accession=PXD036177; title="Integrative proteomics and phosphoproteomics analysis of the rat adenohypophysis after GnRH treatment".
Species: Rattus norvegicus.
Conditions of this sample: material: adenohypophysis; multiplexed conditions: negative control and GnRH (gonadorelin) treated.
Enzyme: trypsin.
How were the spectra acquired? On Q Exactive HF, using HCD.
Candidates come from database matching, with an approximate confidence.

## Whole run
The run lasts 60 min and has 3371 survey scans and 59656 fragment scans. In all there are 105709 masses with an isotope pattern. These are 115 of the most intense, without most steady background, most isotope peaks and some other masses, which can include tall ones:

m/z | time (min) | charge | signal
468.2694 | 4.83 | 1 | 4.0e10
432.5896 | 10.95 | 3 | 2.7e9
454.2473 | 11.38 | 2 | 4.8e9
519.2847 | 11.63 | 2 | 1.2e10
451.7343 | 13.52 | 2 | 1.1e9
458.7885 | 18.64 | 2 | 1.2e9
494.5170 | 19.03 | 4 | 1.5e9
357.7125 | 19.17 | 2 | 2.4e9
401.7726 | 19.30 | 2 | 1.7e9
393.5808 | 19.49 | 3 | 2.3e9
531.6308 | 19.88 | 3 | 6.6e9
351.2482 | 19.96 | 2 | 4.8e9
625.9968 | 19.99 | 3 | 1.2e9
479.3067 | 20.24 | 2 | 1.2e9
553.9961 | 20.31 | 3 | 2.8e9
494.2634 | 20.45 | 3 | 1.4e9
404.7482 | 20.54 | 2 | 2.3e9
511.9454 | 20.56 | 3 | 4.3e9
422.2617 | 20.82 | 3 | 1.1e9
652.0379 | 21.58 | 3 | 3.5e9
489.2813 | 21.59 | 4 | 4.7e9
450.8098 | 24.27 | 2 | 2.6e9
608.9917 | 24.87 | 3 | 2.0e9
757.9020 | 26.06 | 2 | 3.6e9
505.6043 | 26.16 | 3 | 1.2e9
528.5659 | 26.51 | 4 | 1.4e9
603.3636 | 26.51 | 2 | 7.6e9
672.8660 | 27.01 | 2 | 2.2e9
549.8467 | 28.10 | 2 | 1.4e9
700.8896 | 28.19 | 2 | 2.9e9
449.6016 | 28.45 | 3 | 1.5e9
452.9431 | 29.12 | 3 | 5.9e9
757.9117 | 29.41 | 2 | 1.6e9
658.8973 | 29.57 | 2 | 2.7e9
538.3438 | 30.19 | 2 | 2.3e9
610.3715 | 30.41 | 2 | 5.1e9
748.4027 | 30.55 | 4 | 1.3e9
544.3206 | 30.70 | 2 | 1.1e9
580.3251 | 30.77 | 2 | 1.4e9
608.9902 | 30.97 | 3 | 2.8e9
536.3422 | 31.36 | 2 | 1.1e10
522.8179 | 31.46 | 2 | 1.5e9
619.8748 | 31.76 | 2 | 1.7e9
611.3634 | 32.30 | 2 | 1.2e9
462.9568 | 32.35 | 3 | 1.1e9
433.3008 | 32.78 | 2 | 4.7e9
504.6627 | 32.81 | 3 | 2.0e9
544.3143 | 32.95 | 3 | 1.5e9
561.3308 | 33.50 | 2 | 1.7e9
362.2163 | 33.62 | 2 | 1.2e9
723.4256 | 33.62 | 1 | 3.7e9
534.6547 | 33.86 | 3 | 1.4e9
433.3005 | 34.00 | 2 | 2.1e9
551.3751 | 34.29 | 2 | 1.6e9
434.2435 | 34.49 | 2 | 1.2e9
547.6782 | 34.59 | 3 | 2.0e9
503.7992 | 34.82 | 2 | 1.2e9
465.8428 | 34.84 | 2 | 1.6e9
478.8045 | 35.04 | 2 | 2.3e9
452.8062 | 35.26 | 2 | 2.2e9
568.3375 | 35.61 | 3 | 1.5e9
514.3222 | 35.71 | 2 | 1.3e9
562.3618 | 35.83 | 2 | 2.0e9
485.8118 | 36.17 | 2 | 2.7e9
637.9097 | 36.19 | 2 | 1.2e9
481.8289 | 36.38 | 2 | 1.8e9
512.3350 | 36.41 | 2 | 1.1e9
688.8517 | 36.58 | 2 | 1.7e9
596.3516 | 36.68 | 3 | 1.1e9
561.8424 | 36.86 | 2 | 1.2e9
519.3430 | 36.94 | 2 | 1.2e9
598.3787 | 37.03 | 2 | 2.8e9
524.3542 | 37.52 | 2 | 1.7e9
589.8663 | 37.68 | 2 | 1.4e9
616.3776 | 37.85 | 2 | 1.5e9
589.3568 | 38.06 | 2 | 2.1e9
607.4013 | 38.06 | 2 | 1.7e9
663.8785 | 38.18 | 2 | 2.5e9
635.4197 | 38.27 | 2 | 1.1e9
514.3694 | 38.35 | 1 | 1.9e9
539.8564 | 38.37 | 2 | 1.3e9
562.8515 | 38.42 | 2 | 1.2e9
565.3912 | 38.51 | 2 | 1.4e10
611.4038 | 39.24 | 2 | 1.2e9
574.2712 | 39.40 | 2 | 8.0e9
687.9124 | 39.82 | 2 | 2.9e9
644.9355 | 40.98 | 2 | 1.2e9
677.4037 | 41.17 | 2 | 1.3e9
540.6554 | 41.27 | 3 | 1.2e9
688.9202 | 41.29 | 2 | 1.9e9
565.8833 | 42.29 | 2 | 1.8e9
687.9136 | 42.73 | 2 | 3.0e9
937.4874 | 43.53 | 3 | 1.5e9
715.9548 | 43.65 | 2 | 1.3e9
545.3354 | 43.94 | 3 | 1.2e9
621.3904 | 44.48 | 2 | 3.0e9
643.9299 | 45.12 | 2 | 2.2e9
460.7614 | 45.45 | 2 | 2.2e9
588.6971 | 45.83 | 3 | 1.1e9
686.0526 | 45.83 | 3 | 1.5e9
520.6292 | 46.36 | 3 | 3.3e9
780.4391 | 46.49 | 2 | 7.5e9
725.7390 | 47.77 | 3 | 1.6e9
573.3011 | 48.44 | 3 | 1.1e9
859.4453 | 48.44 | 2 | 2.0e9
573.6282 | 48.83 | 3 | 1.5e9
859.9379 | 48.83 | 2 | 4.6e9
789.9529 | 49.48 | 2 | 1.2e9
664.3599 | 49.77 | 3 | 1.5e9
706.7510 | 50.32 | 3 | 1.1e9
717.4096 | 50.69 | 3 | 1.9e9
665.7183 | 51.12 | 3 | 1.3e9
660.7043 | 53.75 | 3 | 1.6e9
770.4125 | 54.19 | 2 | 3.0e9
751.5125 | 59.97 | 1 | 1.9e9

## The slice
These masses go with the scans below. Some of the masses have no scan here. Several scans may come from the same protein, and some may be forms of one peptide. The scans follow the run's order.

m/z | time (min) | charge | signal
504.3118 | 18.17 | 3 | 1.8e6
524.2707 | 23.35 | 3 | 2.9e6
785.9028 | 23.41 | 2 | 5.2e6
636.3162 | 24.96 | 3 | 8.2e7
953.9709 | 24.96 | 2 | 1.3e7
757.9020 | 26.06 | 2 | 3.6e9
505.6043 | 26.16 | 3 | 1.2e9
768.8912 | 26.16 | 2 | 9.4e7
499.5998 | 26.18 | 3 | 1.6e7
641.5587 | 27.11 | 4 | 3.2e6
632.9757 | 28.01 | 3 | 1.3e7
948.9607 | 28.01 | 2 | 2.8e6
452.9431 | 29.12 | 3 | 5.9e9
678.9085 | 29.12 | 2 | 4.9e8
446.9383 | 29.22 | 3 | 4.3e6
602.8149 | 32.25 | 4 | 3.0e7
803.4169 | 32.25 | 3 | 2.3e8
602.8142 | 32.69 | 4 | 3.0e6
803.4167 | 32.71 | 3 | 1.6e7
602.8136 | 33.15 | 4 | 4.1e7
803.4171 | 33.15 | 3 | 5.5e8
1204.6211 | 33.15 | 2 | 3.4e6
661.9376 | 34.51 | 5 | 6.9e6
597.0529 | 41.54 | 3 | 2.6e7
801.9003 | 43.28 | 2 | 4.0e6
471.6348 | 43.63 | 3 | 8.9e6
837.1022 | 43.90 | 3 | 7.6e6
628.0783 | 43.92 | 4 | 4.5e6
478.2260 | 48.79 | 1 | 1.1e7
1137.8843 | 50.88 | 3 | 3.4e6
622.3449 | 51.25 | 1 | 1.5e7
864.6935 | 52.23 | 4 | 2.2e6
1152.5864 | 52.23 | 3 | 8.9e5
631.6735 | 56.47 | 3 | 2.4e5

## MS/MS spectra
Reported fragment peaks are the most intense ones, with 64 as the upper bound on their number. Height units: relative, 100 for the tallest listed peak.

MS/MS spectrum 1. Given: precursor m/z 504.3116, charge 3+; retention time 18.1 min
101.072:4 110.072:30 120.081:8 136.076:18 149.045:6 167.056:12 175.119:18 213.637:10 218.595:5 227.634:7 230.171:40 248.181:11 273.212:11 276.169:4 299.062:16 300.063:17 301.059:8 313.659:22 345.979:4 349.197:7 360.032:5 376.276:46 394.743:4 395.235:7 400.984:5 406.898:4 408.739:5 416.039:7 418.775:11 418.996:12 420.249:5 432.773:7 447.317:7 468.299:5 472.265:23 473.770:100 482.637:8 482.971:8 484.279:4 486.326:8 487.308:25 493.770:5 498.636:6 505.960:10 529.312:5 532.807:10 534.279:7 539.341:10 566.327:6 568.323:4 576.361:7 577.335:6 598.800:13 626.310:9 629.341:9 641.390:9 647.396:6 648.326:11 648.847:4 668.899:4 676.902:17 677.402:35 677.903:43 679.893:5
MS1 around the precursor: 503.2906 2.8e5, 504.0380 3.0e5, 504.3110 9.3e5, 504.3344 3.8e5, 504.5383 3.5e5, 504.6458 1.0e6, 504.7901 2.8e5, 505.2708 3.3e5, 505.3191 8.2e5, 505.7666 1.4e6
Assignments: 376.28 y1, 447.32 y2, 576.36 y3, 647.40 y4, 432.77 b3^2, 468.30 b4^2, 532.81 b5^2, 568.32 b6^2, 498.64 parent-NH3^3, 136.08 imm Y, 230.17 tag ion
ID: [+229.1629]-K[+229.1629]NYAEAK[+229.1629]
Certainty: possible
Protein: Albumin (Alb, P02770), if the peptide is right

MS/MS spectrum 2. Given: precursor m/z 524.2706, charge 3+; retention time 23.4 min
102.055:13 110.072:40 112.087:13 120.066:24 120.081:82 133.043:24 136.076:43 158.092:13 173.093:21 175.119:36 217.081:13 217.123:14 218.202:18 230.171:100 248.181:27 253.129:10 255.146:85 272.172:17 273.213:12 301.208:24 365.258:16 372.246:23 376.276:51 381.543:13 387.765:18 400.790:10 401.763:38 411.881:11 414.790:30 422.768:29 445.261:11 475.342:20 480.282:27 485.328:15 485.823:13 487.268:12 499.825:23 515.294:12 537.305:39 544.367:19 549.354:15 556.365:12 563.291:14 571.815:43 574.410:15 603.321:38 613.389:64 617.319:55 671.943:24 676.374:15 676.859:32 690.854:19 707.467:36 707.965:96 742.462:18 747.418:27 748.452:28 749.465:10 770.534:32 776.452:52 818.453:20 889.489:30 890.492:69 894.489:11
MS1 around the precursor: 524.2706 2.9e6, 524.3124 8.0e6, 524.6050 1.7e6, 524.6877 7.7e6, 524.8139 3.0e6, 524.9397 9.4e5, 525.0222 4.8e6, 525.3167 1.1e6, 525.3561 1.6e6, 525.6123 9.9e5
Assignments: 120.07 y1, 301.21 b1, 372.25 b2, 487.27 b3, 422.77 b4^2, 480.28 b5^2, 537.31 b6^2, 617.32 b7^2, 690.85 b8^2, 102.06 y1-H2O, 173.09 y2-H2O, 273.21 a1, 120.08 imm F, 133.04 imm C(cam), 230.17 tag ion
ID: [+229.1629]-AADK[+229.1629]DNC[+57.0215]FAT
Certainty: confident
Protein: Albumin (Alb, P02770)

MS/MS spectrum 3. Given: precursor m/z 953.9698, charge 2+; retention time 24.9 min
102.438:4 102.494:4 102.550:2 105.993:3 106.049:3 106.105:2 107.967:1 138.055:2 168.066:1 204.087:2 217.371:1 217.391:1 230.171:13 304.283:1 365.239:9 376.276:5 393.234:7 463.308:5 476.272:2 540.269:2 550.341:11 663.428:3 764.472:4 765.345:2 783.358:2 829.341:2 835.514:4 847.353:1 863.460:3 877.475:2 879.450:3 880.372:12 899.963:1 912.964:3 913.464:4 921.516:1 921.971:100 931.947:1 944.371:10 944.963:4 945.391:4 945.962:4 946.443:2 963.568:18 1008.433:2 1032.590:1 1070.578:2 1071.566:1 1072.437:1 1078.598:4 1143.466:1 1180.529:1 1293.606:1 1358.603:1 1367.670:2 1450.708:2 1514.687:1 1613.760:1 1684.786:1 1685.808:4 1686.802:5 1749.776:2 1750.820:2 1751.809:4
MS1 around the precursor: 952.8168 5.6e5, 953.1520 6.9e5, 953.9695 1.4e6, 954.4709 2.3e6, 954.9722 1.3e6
Assignments: 376.28 y1, 463.31 y2, 550.34 y3, 663.43 y4, 764.47 y5, 835.51 y6, 963.57 y7, 1078.60 y8, 1367.67 y10, 393.23 b1, 540.27 b2, 829.34 b4, 944.37 b5, 1072.44 b6, 1143.47 b7, 1450.71 y11-CH4SO, 476.27 b2-CH4SO, 765.35 b4-CH4SO, 880.37 b5-CH4SO, 1008.43 b6-CH4SO, 1293.61 b9-CH4SO, 365.24 a1, 921.97 parent-CH4SO^2, 944.96 parent-H2O^2, 230.17 tag ion
ID: [+229.1629]-YM[+15.9949]C[+57.0215]EN[+0.9840]QATISSK[+229.1629]
Certainty: confident
Protein: Albumin (Alb, P02770)

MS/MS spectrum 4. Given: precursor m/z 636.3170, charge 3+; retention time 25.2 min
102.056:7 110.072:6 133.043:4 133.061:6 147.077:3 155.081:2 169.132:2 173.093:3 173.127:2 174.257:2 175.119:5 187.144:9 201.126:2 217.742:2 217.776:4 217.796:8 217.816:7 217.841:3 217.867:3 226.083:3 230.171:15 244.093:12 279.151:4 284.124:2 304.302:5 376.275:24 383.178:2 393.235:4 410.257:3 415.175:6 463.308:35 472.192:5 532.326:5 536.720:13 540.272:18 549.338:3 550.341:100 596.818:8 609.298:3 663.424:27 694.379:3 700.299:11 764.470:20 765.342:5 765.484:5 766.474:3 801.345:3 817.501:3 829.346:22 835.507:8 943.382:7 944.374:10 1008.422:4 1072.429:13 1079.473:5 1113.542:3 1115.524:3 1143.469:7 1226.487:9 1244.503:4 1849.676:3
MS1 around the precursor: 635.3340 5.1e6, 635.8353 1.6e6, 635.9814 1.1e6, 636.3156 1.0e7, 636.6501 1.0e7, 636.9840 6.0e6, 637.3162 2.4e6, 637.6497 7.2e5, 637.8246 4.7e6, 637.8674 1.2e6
The same neutral mass as scan 3, at another charge and at about the same time. A modification may sit on another residue here, which would move the fragments between the two sites. The peaks in common include scan 3's b6, b7, y1, y2, y3, y4, y5 and y6.
Assignments: 376.28 y1, 463.31 y2, 550.34 y3, 663.42 y4, 764.47 y5, 835.51 y6, 393.24 b1, 540.27 b2, 700.30 b3, 829.35 b4, 943.38 b5, 1072.43 b6, 1143.47 b7, 1244.50 b8, 532.33 y3-H2O, 817.50 y6-H2O, 765.34 b4-CH4SO, 1079.47 b7-CH4SO, 1226.49 b8-H2O, 801.35 a4, 155.08 int. AT-H2O, 173.09 int. AT, 226.08 int. EN-H2O, 244.09 int. EN, 102.06 imm E, 133.04 imm C(cam), 230.17 tag ion
ID: [+229.1629]-YM[+15.9949]C[+57.0215]ENQ[+0.9840]ATISSK[+229.1629]
Certainty: likely
Alternative assignments: [+229.1629]-YM[+15.9949]C[+57.0215]EN[+0.9840]QATISSK[+229.1629], unlikely
The doubt is over which residue is modified.
Protein: Albumin (Alb, P02770)

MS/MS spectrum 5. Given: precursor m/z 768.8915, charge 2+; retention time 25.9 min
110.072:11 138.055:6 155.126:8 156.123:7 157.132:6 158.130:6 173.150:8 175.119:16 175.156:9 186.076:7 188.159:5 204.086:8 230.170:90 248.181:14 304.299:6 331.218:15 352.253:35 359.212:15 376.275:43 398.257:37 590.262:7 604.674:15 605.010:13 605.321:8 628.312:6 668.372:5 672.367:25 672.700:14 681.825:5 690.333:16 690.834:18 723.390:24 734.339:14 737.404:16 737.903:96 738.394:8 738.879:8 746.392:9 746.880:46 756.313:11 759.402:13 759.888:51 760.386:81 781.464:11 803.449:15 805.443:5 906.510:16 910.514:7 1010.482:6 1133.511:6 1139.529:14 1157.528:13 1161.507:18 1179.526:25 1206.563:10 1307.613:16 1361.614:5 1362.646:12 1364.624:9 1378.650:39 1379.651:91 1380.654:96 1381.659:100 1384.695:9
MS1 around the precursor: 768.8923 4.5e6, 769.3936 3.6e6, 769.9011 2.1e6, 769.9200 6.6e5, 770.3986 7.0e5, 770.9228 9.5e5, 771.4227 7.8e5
Assignments: 376.28 y1, 803.45 y4, 1206.56 y7, 331.22 b1, 734.34 b4, 1010.48 b6, 1161.51 b7, 1133.51 a7, 759.89 parent-H2O^2, 230.17 tag ion, 760.39 parent-H2O^2 isotope
ID: [+229.1629]-TNC[+57.0215]ELYEK[+229.1629] + a sodium ion in place of a proton (+21.982 Da) (site open)
Certainty: unlikely
Protein: Albumin (Alb, P02770), if the peptide is right

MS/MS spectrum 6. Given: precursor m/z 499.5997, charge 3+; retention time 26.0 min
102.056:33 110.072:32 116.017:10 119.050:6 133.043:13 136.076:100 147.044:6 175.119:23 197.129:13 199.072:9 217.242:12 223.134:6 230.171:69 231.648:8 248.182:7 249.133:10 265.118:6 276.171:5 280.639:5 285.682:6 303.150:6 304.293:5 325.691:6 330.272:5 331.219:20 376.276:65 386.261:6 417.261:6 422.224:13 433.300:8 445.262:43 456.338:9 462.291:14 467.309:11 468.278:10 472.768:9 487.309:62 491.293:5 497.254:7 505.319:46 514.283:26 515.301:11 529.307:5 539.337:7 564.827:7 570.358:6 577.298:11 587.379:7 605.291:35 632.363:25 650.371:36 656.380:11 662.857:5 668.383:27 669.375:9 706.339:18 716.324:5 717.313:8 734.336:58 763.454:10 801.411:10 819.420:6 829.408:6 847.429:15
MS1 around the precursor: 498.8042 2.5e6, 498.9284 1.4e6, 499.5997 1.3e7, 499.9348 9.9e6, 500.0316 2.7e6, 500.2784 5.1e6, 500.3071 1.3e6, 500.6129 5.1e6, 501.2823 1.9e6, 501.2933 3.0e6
Assignments: 376.28 y1, 487.31 y2, 650.37 y3, 325.69 y3^2, 763.45 y4, 331.22 b1, 445.26 b2, 605.29 b3, 734.34 b4, 847.43 b5, 632.36 y3-H2O, 716.32 b4-H2O, 717.31 b4-NH3, 829.41 b5-H2O, 577.30 a3, 706.34 a4, 819.42 a5, 102.06 imm E, 133.04 imm C(cam), 136.08 imm Y, 230.17 tag ion
ID: [+229.1629]-TNC[+57.0215]ELYE[-18.0106]K[+229.1629]
Certainty: likely
Protein: Albumin (Alb, P02770), if the peptide is right

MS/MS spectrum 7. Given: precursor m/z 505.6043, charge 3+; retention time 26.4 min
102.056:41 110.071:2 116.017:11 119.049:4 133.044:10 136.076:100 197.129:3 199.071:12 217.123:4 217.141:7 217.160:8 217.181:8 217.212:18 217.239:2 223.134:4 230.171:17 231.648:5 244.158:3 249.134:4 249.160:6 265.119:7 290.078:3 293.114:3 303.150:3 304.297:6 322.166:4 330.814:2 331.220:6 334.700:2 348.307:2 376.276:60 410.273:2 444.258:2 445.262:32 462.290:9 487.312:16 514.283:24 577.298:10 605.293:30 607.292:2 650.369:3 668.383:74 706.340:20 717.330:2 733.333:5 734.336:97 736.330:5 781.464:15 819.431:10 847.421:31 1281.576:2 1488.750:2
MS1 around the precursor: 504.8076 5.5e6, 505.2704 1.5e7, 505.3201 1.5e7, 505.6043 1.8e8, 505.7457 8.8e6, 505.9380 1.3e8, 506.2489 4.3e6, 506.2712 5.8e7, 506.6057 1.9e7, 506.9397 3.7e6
Assignments: 376.28 y1, 668.38 y3, 781.46 y4, 331.22 b1, 445.26 b2, 605.29 b3, 734.34 b4, 847.42 b5, 487.31 y2-H2O, 244.16 y2-H2O^2, 650.37 y3-H2O, 577.30 a3, 706.34 a4, 265.12 int. YE-CO, 293.11 int. YE, 102.06 imm E, 133.04 imm C(cam), 136.08 imm Y, 230.17 tag ion
ID: [+229.1629]-TNC[+57.0215]ELYEK[+229.1629]
Certainty: confident
Protein: Albumin (Alb, P02770)

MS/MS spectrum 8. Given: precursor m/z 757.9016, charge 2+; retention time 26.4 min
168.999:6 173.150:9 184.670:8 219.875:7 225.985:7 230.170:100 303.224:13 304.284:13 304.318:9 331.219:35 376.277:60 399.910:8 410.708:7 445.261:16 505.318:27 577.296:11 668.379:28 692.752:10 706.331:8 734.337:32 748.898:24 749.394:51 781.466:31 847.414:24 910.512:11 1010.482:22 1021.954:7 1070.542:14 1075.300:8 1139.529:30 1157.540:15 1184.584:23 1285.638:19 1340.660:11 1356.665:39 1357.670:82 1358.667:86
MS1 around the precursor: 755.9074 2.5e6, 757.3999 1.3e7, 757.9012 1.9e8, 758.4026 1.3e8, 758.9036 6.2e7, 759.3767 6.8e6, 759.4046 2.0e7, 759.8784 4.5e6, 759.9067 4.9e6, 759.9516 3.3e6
The same neutral mass as scan 7, at another charge and at about the same time. Recurring here: that scan's b1, b2, b4, b5, y1, y3 and y4.
Assignments: 376.28 y1, 505.32 y2, 668.38 y3, 781.47 y4, 910.51 y5, 1070.54 y6, 1184.58 y7, 331.22 b1, 445.26 b2, 734.34 b4, 847.41 b5, 1010.48 b6, 1139.53 b7, 303.22 a1, 577.30 a3, 748.90 parent-H2O^2, 749.39 parent-NH3^2, 230.17 tag ion
ID: [+229.1629]-TNC[+57.0215]ELYEK[+229.1629]
Certainty: confident
Protein: Albumin (Alb, P02770)

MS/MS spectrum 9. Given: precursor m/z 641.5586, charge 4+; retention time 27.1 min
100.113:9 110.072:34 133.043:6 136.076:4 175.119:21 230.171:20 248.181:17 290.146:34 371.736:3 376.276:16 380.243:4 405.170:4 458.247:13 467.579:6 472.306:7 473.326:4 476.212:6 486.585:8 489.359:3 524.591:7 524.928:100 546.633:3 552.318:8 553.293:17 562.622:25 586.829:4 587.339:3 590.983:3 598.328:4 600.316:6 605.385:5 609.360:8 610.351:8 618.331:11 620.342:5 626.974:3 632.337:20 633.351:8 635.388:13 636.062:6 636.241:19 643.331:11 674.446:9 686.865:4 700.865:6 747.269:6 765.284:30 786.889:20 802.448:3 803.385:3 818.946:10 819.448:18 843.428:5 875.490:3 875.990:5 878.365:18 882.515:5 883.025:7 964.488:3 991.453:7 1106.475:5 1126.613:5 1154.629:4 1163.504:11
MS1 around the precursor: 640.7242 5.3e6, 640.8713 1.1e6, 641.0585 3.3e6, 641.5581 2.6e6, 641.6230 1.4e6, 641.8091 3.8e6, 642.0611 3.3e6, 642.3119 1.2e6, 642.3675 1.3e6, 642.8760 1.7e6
Assignments: 175.12 y1, 290.15 y2, 405.17 y3, 476.21 y4, 636.24 y5, 765.28 y6, 878.37 y7, 991.45 y8, 1106.48 y9, 1163.50 y10, 472.31 b4^2, 552.32 b5^2, 632.34 b6^2, 700.87 b7^2, 467.58 b7^3, 486.59 b8^3, 786.89 b9^2, 524.93 b9^3, 843.43 b10^2, 562.62 b10^3, 600.32 b11^3, 964.49 b12^2, 643.33 b12^3, 747.27 y6-H2O, 110.07 imm H, 133.04 imm C(cam), 230.17 tag ion
ID: [+229.1629]-INK[+229.1629]EC[+57.0215]C[+57.0215]HGDLLEC[+57.0215]ADDR
Certainty: confident
Protein: Albumin (Alb, P02770)

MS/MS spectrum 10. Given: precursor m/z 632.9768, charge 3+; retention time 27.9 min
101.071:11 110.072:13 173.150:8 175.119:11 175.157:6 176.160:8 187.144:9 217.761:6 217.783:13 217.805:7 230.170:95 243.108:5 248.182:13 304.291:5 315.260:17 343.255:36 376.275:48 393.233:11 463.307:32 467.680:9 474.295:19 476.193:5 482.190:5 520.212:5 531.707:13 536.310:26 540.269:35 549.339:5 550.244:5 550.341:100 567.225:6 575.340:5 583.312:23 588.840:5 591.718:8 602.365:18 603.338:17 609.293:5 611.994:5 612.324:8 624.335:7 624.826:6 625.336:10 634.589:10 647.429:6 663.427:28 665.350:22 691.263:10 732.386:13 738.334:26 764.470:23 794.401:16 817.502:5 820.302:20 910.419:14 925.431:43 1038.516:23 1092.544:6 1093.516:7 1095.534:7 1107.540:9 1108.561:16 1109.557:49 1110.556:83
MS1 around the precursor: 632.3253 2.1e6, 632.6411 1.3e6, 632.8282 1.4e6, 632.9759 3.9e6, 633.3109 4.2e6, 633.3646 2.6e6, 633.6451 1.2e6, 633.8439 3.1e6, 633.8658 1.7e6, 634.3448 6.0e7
Against scan 3, the neutral mass is about 10.02 Da lighter. Recurring here: scan 3's b1, b2, y1, y2, y3, y4 and y5.
Assignments: 376.28 y1, 463.31 y2, 550.34 y3, 663.43 y4, 764.47 y5, 393.23 b1, 540.27 b2, 691.26 b3, 820.30 b4, 817.50 y6-H2O, 101.07 imm Q, 230.17 tag ion
ID: [+229.1629]-YM[+15.9949]C[+47.9847]ENQATISSK[+229.1629]
Certainty: probable
Protein: Albumin (Alb, P02770)

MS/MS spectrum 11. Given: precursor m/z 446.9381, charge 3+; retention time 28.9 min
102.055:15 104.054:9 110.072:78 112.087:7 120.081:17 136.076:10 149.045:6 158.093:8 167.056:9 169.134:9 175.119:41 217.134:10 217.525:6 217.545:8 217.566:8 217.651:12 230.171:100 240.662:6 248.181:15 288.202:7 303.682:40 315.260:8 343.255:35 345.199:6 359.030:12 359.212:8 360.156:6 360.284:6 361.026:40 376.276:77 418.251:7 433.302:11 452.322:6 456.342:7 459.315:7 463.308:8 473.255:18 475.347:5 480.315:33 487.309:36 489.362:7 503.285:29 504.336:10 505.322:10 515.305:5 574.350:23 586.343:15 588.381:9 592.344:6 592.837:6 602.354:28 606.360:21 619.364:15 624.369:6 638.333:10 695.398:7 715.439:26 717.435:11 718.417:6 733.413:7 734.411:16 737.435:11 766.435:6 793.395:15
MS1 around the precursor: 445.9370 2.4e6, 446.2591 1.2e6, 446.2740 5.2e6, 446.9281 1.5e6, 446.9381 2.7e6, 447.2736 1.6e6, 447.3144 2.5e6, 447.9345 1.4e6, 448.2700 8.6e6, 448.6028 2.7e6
Assignments: 376.28 y1, 487.31 y2, 624.37 y3, 343.26 b1, 503.29 b2, 602.35 b3, 715.44 b4, 606.36 y3-H2O, 303.68 y3-H2O^2, 315.26 a1, 110.07 imm H, 230.17 tag ion
ID: [+229.1629]-LC[+57.0215]VLHE[-18.0106]K[+229.1629]
Certainty: probable
Protein: Albumin (Alb, P02770)

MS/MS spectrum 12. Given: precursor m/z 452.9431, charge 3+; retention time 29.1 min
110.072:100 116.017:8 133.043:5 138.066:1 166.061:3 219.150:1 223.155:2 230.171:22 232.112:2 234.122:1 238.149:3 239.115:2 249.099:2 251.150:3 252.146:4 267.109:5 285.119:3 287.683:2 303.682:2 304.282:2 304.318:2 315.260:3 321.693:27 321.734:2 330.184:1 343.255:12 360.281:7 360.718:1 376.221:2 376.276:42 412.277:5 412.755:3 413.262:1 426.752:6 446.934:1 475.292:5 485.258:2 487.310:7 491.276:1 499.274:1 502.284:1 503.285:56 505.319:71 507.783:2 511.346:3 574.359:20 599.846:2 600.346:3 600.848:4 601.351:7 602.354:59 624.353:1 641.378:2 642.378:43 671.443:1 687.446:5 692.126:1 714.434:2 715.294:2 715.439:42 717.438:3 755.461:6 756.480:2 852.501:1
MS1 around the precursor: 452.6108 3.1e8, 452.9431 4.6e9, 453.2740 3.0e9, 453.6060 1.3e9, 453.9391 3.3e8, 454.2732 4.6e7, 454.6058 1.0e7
Relative to scan 11, the neutral mass is about 18.01 Da heavier. The peaks in common include scan 11's b1, b2, b3, b4 and y1. Moved by the same mass: that scan's y2 to 505.32, y3 to 642.38.
Assignments: 376.28 y1, 505.32 y2, 642.38 y3, 321.69 y3^2, 755.46 y4, 507.78 y6^2, 343.26 b1, 503.29 b2, 602.35 b3, 715.44 b4, 852.50 b5, 426.75 b5^2, 491.28 b6^2, 487.31 y2-H2O, 499.27 y6-NH3^2, 315.26 a1, 475.29 a2, 574.36 a3, 687.45 a4, 446.93 parent-H2O^3, 223.16 int. LH-CO, 239.12 int. HE-CO, 249.10 int. HE-H2O, 251.15 int. LH, 267.11 int. HE, 110.07 imm H, 133.04 imm C(cam), 230.17 tag ion
ID: [+229.1629]-LC[+57.0215]VLHEK[+229.1629]
Certainty: confident
Protein: Albumin (Alb, P02770)

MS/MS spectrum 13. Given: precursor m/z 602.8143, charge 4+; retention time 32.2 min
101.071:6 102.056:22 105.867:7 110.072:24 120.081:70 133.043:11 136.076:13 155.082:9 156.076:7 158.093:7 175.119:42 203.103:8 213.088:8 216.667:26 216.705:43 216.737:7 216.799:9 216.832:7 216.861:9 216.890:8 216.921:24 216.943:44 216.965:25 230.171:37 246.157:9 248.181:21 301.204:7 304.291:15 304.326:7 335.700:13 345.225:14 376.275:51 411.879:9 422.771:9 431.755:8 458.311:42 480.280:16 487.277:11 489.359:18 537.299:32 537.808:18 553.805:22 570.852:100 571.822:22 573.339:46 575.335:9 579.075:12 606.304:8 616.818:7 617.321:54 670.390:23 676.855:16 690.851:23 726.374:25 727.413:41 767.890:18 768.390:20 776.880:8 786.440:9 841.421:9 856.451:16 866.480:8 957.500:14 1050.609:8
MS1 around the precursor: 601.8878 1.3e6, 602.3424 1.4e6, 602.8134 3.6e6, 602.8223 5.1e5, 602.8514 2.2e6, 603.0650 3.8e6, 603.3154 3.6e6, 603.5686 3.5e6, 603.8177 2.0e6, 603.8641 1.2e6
Against scan 2, the neutral mass is about 837.44 Da heavier. The peaks in common include that scan's b1, b3, b4^2, b5^2, b6^2, b7^2 and b8^2. Shifted by that mass: scan 2's y1 to 957.50 (y9 here).
Assignments: 175.12 y1, 246.16 y2, 345.23 y3, 458.31 y4, 573.34 y5, 670.39 y6, 335.70 y6^2, 727.41 y7, 856.45 y8, 957.50 y9, 301.20 b1, 487.28 b3, 422.77 b4^2, 480.28 b5^2, 537.30 b6^2, 617.32 b7^2, 690.85 b8^2, 726.37 b9^2, 841.42 b11^2, 158.09 y1-NH3, 767.89 b10-H2O^2, 768.39 b10-NH3^2, 155.08 int. GP, 213.09 int. PN[+0.9840], 102.06 imm E, 120.08 imm F, 133.04 imm C(cam), 230.17 tag ion
ID: [+229.1629]-AADK[+229.1629]DNC[+57.0215]FATEGPN[+0.9840]LVAR
Certainty: confident
Protein: Albumin (Alb, P02770)

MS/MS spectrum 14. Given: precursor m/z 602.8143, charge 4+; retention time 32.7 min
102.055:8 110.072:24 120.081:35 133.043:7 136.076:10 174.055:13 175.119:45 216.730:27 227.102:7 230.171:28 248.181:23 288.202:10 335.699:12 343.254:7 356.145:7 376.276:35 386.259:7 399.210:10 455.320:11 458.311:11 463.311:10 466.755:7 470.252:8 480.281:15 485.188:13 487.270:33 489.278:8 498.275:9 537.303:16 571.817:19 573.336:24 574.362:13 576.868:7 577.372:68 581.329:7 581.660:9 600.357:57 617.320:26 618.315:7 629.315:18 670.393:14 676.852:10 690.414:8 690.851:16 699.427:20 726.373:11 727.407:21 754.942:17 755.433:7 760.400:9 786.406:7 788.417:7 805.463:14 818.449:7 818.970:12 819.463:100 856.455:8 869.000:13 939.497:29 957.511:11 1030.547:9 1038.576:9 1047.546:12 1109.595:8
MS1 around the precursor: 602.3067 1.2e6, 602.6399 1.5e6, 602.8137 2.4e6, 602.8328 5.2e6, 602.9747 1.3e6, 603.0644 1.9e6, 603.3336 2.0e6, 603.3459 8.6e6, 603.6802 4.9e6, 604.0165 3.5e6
Same precursor as scan 13. Recurring here: that scan's y1, y4, y5, y6, y6^2, y7, y8 and y9.
Assignments: 175.12 y1, 458.31 y4, 573.34 y5, 670.39 y6, 335.70 y6^2, 727.41 y7, 856.46 y8, 957.51 y9, 487.27 b3, 480.28 b5^2, 537.30 b6^2, 617.32 b7^2, 690.85 b8^2, 726.37 b9^2, 939.50 y9-H2O, 470.25 y9-H2O^2, 102.06 imm E, 120.08 imm F, 133.04 imm C(cam), 230.17 tag ion
ID: [+229.1629]-AADK[+229.1629]DNC[+57.0215]FATEGPN[+0.9840]LVAR
Certainty: confident
Protein: Albumin (Alb, P02770)

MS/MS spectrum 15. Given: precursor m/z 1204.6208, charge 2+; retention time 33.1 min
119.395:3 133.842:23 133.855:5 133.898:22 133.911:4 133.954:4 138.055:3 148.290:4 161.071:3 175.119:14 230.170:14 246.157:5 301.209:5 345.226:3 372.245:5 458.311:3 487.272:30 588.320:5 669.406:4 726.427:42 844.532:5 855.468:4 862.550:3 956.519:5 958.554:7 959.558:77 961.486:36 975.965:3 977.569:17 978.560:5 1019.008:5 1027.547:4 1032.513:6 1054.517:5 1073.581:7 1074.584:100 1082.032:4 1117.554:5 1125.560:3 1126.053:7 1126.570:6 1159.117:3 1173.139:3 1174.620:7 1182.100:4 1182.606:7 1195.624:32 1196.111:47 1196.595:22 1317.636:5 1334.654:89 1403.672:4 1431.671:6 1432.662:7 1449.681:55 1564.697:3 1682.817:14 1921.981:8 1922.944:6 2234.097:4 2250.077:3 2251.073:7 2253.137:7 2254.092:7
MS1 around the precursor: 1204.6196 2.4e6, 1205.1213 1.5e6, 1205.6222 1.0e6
The same neutral mass as scan 13, at another charge. A modification may sit on another residue here, which would move the fragments between the two sites. Shared peaks include scan 13's b1, b3, y1, y2, y3 and y4.
Assignments: 175.12 y1, 246.16 y2, 345.23 y3, 458.31 y4, 669.41 y6, 726.43 y7, 855.47 y8, 956.52 y9, 1027.55 y10, 1174.62 y11, 1334.65 y12, 1449.68 y13, 1564.70 y14, 1921.98 y15, 961.49 y15^2, 1019.01 y16^2, 1054.52 y17^2, 301.21 b1, 372.25 b2, 487.27 b3, 844.53 b4, 959.56 b5, 1074.58 b6, 1682.82 b11, 975.97 b14^2, 1032.51 b15^2, 1082.03 b16^2, 2234.10 b17, 1117.55 b17^2, 1317.64 y12-NH3, 1431.67 y13-H2O, 1432.66 y13-NH3, 1195.62 parent-H2O^2, 1196.11 parent-NH3^2, 588.32 int. DK[+229.1629]D, 230.17 tag ion
ID: [+229.1629]-AADK[+229.1629]DN[+0.9840]C[+57.0215]FATEGPNLVAR
Certainty: confident
Protein: Albumin (Alb, P02770)

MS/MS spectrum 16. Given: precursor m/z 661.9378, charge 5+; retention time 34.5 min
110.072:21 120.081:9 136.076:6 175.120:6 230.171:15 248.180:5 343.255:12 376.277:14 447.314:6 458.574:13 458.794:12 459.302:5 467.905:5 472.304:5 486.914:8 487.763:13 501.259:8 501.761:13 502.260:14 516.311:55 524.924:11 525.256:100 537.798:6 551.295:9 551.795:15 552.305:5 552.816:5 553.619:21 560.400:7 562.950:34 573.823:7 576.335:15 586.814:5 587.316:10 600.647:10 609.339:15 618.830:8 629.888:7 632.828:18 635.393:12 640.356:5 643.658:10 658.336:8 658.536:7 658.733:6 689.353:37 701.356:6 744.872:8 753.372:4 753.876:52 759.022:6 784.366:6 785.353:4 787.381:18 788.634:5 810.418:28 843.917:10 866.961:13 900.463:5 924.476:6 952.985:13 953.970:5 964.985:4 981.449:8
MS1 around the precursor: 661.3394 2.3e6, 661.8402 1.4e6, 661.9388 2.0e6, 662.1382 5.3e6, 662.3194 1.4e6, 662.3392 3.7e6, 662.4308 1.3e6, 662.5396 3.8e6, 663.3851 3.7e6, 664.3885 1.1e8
Assignments: 376.28 y1, 447.31 y2, 560.40 y3, 458.79 y6^2, 516.31 y7^2, 573.82 y8^2, 609.34 y9^2, 689.35 y10^2, 753.88 y11^2, 810.42 y12^2, 866.96 y13^2, 924.48 y14^2, 952.99 y15^2, 343.26 b1, 552.82 b5^2, 632.83 b6^2, 701.36 b7^2, 467.91 b7^3, 486.91 b8^3, 787.38 b9^2, 525.26 b9^3, 843.92 b10^2, 562.95 b10^3, 900.46 b11^2, 600.65 b11^3, 964.99 b12^2, 643.66 b12^3, 759.02 b15^3, 744.87 y11-H2O^2, 658.34 parent-H2O^5, 658.54 parent-NH3^5, 110.07 imm H, 230.17 tag ion, 658.73 parent-NH3^5 isotope
ID: [+229.1629]-IN[+0.9840]K[+229.1629]EC[+57.0215]C[+57.0215]HGDLLEC[+57.0215]ADDRAELAK[+229.1629]
Certainty: probable
Protein: Albumin (Alb, P02770)

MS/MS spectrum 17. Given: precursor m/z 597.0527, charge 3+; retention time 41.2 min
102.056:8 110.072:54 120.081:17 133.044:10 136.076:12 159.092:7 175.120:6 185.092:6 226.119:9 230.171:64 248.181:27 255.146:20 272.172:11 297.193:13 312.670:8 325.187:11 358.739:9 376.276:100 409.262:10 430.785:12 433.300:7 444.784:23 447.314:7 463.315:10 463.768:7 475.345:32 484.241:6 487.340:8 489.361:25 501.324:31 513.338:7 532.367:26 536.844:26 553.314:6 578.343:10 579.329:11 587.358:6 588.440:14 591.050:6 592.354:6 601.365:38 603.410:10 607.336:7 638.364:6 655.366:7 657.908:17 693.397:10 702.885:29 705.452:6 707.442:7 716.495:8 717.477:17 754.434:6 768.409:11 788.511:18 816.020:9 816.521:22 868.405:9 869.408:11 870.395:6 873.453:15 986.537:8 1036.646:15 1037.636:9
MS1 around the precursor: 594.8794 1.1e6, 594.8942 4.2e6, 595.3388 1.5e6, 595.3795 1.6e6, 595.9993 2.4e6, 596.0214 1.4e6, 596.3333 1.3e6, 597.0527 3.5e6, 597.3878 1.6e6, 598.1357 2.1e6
Assignments: 376.28 y1, 475.35 y2, 717.48 y4, 788.51 y5, 358.74 b2^2, 409.26 b3^2, 444.78 b4^2, 501.32 b5^2, 536.84 b6^2, 601.37 b7^2, 657.91 b8^2, 707.44 b9^2, 592.35 b7-H2O^2, 591.05 parent-H2O^3, 102.06 imm E, 230.17 tag ion
ID: [+229.1629]-K[+229.1629]Q[+0.9840]TALAELVK[+229.1629]
Certainty: confident
Protein: Albumin (Alb, P02770)

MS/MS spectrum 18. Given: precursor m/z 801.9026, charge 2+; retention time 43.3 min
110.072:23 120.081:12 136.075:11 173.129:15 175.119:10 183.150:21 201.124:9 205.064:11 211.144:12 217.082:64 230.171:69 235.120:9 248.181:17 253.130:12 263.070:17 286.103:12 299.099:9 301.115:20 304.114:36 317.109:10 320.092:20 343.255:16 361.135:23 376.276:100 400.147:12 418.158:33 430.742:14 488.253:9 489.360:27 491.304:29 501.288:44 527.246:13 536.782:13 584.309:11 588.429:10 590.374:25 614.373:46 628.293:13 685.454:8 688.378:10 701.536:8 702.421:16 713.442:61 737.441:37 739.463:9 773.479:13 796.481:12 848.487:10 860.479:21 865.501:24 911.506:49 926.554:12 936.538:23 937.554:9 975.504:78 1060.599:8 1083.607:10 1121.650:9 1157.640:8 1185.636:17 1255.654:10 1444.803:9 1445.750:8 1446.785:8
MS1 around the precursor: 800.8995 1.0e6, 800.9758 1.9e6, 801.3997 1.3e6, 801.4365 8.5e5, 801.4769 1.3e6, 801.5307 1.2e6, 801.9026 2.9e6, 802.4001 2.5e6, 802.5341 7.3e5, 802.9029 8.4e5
Assignments: 376.28 y1, 491.30 y2, 590.37 y3, 737.44 y4, 865.50 y5, 936.54 y6, 1083.61 y7, 1255.65 y9, 201.12 b2, 173.13 a2, 320.09 int. M[+15.9949]GD, 120.08 imm F, 230.17 tag ion
ID: TVM[+15.9949]GDFAQFVDK[+229.1629]
Certainty: probable
Protein: Albumin (Alb, P02770)

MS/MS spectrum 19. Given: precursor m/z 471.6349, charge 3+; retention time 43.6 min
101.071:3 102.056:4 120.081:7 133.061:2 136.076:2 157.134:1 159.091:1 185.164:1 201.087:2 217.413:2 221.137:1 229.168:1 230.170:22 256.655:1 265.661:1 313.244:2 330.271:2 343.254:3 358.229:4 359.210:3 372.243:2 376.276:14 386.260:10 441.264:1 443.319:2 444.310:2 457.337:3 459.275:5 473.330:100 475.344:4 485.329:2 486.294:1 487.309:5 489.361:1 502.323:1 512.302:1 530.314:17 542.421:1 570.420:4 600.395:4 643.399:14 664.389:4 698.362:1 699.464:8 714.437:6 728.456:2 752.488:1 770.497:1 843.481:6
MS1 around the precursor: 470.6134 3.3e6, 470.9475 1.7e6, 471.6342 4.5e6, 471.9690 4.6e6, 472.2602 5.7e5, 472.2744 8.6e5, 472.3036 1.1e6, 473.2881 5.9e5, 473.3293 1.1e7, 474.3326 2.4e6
Assignments: none
ID: no peptide assigned

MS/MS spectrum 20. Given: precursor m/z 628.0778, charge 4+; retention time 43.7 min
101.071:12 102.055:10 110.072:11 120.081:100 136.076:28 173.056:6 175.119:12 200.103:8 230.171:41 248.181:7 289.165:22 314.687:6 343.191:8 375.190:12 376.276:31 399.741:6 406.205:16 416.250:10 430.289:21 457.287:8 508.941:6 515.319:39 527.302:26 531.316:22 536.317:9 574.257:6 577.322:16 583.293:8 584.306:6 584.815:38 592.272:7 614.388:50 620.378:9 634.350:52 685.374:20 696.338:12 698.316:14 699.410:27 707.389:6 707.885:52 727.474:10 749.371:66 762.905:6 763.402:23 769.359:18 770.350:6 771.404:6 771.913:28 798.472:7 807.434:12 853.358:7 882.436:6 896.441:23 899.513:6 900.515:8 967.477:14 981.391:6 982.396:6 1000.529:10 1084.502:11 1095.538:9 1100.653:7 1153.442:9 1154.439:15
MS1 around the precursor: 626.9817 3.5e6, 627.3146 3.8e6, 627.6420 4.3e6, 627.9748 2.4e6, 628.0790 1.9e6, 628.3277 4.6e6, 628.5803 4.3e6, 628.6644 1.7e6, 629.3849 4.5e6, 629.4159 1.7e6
Assignments: 376.28 y1, 696.34 y3, 527.30 y4^2, 584.82 y5^2, 707.89 y7^2, 771.91 y8^2, 807.43 y9^2, 430.29 b2, 577.32 b3, 634.35 b4, 749.37 b5, 896.44 b6, 967.48 b7, 1095.54 b8, 762.91 y8-H2O^2, 763.40 y8-NH3^2, 685.37 b5-CH4SO, 173.06 int. GD, 200.10 int. AQ, 101.07 imm Q, 120.08 imm F, 230.17 tag ion
ID: [+229.1629]-TVM[+15.9949]GDFAQFVDK[+229.1629]C[+57.0215]C[+57.0215]K[+229.1629]
Certainty: confident
Protein: Albumin (Alb, P02770)

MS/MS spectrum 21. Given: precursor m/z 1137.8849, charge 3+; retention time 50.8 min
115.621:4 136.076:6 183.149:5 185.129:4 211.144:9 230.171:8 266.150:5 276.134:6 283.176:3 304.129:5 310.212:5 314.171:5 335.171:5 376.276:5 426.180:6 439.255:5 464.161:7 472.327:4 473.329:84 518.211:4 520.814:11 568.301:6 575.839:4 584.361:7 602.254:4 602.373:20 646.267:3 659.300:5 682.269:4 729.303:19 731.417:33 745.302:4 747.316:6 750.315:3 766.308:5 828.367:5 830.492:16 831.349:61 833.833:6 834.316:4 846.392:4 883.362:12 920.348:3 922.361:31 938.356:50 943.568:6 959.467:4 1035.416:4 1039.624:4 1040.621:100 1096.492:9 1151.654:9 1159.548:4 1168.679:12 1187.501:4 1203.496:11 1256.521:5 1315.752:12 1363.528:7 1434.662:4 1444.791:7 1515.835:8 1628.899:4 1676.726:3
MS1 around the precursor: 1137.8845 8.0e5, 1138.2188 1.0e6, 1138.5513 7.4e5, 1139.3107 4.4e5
Assignments: none
ID: no confident match

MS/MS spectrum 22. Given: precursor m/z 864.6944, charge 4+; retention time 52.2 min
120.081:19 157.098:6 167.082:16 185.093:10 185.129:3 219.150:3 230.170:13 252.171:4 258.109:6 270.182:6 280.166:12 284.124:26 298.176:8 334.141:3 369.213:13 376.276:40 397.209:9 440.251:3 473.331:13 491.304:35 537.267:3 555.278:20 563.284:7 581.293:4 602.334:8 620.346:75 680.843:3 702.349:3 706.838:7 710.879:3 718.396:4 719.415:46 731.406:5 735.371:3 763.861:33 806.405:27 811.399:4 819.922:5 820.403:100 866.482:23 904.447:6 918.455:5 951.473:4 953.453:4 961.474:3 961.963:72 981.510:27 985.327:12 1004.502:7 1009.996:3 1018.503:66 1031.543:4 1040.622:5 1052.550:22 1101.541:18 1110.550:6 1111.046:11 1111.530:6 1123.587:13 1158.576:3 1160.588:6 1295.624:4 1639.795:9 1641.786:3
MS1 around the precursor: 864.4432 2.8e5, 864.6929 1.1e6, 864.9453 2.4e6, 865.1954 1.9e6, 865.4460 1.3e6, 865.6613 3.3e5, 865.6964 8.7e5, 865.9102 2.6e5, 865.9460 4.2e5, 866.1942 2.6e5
Assignments: 376.28 y1, 491.30 y2, 620.35 y3, 719.42 y4, 866.48 y5, 981.51 y6, 1052.55 y7, 1123.59 y8, 710.88 y11^2, 1004.50 y25^3, 918.46 b6, 1031.54 b7, 1160.59 b8, 706.84 b10^2, 763.86 b11^2, 1639.80 b12, 820.40 b12^2, 904.45 b14^2, 961.96 b15^2, 1018.50 b16^2, 1110.55 b18^2, 602.33 y3-H2O, 811.40 b12-H2O^2, 953.45 b15-NH3^2, 1010.00 b16-NH3^2, 1101.54 b18-H2O^2, 1158.58 b19-NH3^2, 157.10 int. PS-CO, 167.08 int. PS-H2O, 185.09 int. PS, 185.13 int. LA, 258.11 int. AAD, 280.17 int. LPS-H2O, 284.12 int. PAD, 298.18 int. LPS, 334.14 int. ADF, 369.21 int. PSIA, 397.21 int. IPAD, 440.25 int. PSIAA, 555.28 int. PSIAAD, 581.29 int. PADLPS, 120.08 imm F, 230.17 tag ion, 1111.05 b18^2 isotope
ID: [+229.1629]-SQC[+57.0215]LAEIEHDNIPADLPSIAADFVEDK[+229.1629]
Certainty: confident
Protein: Albumin (Alb, P02770)

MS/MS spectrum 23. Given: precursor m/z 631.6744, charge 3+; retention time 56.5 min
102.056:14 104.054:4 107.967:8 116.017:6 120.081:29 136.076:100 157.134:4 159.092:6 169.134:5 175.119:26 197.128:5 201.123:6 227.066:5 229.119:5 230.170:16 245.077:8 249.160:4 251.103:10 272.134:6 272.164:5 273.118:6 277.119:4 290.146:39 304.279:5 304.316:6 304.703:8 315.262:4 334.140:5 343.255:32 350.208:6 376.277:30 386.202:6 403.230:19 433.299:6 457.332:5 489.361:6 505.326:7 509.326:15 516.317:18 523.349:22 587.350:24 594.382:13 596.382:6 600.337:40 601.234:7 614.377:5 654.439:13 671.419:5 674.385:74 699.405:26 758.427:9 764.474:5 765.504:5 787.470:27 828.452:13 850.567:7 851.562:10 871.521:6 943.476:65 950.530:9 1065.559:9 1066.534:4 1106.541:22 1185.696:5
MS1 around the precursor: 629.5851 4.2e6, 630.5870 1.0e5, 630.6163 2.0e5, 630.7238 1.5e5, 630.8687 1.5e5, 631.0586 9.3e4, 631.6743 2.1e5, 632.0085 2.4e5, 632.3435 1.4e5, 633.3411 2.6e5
Assignments: 175.12 y1, 290.15 y2, 403.23 y3, 516.32 y4, 587.35 y5, 674.39 y6, 787.47 y7, 950.53 y8, 1065.56 y9, 343.26 b1, 600.34 b3, 699.41 b4, 828.45 b5, 943.48 b6, 1106.54 b7, 272.13 y2-H2O, 273.12 y2-NH3, 386.20 y3-NH3, 315.26 a1, 201.12 int. LS, 227.07 int. ED-H2O, 229.12 int. VE, 245.08 int. ED, 601.23 int. PC[+57.0215]VED, 102.06 imm E, 136.08 imm Y, 230.17 tag ion
ID: [+229.1629]-LPC[+57.0215]VEDYLSAILN[+0.9840]R
Certainty: confident
Protein: Albumin (Alb, P02770)

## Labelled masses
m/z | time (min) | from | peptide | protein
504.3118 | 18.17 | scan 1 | [+229.1629]-K[+229.1629]NYAEAK[+229.1629] (only a guess) | Alb, if the peptide is right
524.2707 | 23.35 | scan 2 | [+229.1629]-AADK[+229.1629]DNC[+57.0215]FAT | Alb
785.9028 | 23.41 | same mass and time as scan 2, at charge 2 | [+229.1629]-AADK[+229.1629]DNC[+57.0215]FAT | Alb
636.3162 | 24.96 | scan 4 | [+229.1629]-YM[+15.9949]C[+57.0215]ENQ[+0.9840]ATISSK[+229.1629] (site uncertain) | Alb
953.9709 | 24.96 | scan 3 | [+229.1629]-YM[+15.9949]C[+57.0215]EN[+0.9840]QATISSK[+229.1629] | Alb
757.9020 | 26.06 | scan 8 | [+229.1629]-TNC[+57.0215]ELYEK[+229.1629] | Alb
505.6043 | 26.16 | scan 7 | [+229.1629]-TNC[+57.0215]ELYEK[+229.1629] | Alb
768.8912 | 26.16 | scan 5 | [+229.1629]-TNC[+57.0215]ELYEK[+229.1629] and a sodium ion in place of a proton (+21.982 Da), position not fixed by the fragments (only a guess) | Alb, if the peptide is right
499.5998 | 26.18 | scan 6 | [+229.1629]-TNC[+57.0215]ELYE[-18.0106]K[+229.1629] (uncertain) | Alb, if the peptide is right
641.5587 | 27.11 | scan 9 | [+229.1629]-INK[+229.1629]EC[+57.0215]C[+57.0215]HGDLLEC[+57.0215]ADDR | Alb
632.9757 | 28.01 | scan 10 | [+229.1629]-YM[+15.9949]C[+47.9847]ENQATISSK[+229.1629] | Alb
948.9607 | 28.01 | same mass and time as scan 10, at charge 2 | [+229.1629]-YM[+15.9949]C[+47.9847]ENQATISSK[+229.1629] | Alb
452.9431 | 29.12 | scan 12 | [+229.1629]-LC[+57.0215]VLHEK[+229.1629] | Alb
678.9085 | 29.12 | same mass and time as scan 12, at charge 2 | [+229.1629]-LC[+57.0215]VLHEK[+229.1629] | Alb
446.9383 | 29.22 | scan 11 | [+229.1629]-LC[+57.0215]VLHE[-18.0106]K[+229.1629] | Alb
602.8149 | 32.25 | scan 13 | [+229.1629]-AADK[+229.1629]DNC[+57.0215]FATEGPN[+0.9840]LVAR | Alb
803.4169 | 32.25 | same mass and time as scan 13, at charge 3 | [+229.1629]-AADK[+229.1629]DNC[+57.0215]FATEGPN[+0.9840]LVAR | Alb
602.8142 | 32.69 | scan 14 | [+229.1629]-AADK[+229.1629]DNC[+57.0215]FATEGPN[+0.9840]LVAR | Alb
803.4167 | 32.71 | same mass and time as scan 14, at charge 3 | [+229.1629]-AADK[+229.1629]DNC[+57.0215]FATEGPN[+0.9840]LVAR | Alb
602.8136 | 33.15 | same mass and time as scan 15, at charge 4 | [+229.1629]-AADK[+229.1629]DN[+0.9840]C[+57.0215]FATEGPNLVAR | Alb
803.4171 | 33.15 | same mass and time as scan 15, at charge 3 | [+229.1629]-AADK[+229.1629]DN[+0.9840]C[+57.0215]FATEGPNLVAR | Alb
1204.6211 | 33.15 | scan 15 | [+229.1629]-AADK[+229.1629]DN[+0.9840]C[+57.0215]FATEGPNLVAR | Alb
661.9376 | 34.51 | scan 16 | [+229.1629]-IN[+0.9840]K[+229.1629]EC[+57.0215]C[+57.0215]HGDLLEC[+57.0215]ADDRAELAK[+229.1629] | Alb
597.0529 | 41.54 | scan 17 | [+229.1629]-K[+229.1629]Q[+0.9840]TALAELVK[+229.1629] | Alb
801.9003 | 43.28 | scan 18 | TVM[+15.9949]GDFAQFVDK[+229.1629] | Alb
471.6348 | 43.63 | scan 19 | not assigned | -
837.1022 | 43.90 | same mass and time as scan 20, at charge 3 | [+229.1629]-TVM[+15.9949]GDFAQFVDK[+229.1629]C[+57.0215]C[+57.0215]K[+229.1629] | Alb
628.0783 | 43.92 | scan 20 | [+229.1629]-TVM[+15.9949]GDFAQFVDK[+229.1629]C[+57.0215]C[+57.0215]K[+229.1629] | Alb
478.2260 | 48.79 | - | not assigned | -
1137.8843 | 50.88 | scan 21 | not assigned | -
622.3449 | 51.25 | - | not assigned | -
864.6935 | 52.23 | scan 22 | [+229.1629]-SQC[+57.0215]LAEIEHDNIPADLPSIAADFVEDK[+229.1629] | Alb
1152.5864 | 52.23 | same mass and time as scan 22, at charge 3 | [+229.1629]-SQC[+57.0215]LAEIEHDNIPADLPSIAADFVEDK[+229.1629] | Alb
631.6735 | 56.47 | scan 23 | [+229.1629]-LPC[+57.0215]VEDYLSAILN[+0.9840]R | Alb

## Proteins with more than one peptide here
- Scans 2, 3, 4, 7, 8, 9, 10, 11, 12, 13, 14, 15, 16, 17, 18, 20, 22 and 23: 12 peptides of Albumin (Alb, P02770). These scans cover residues 265-298, 311-337, 414-421, 470-490, 549-558 and 570-602 of its 608 residues. Scans 1, 5 and 6 may belong here too.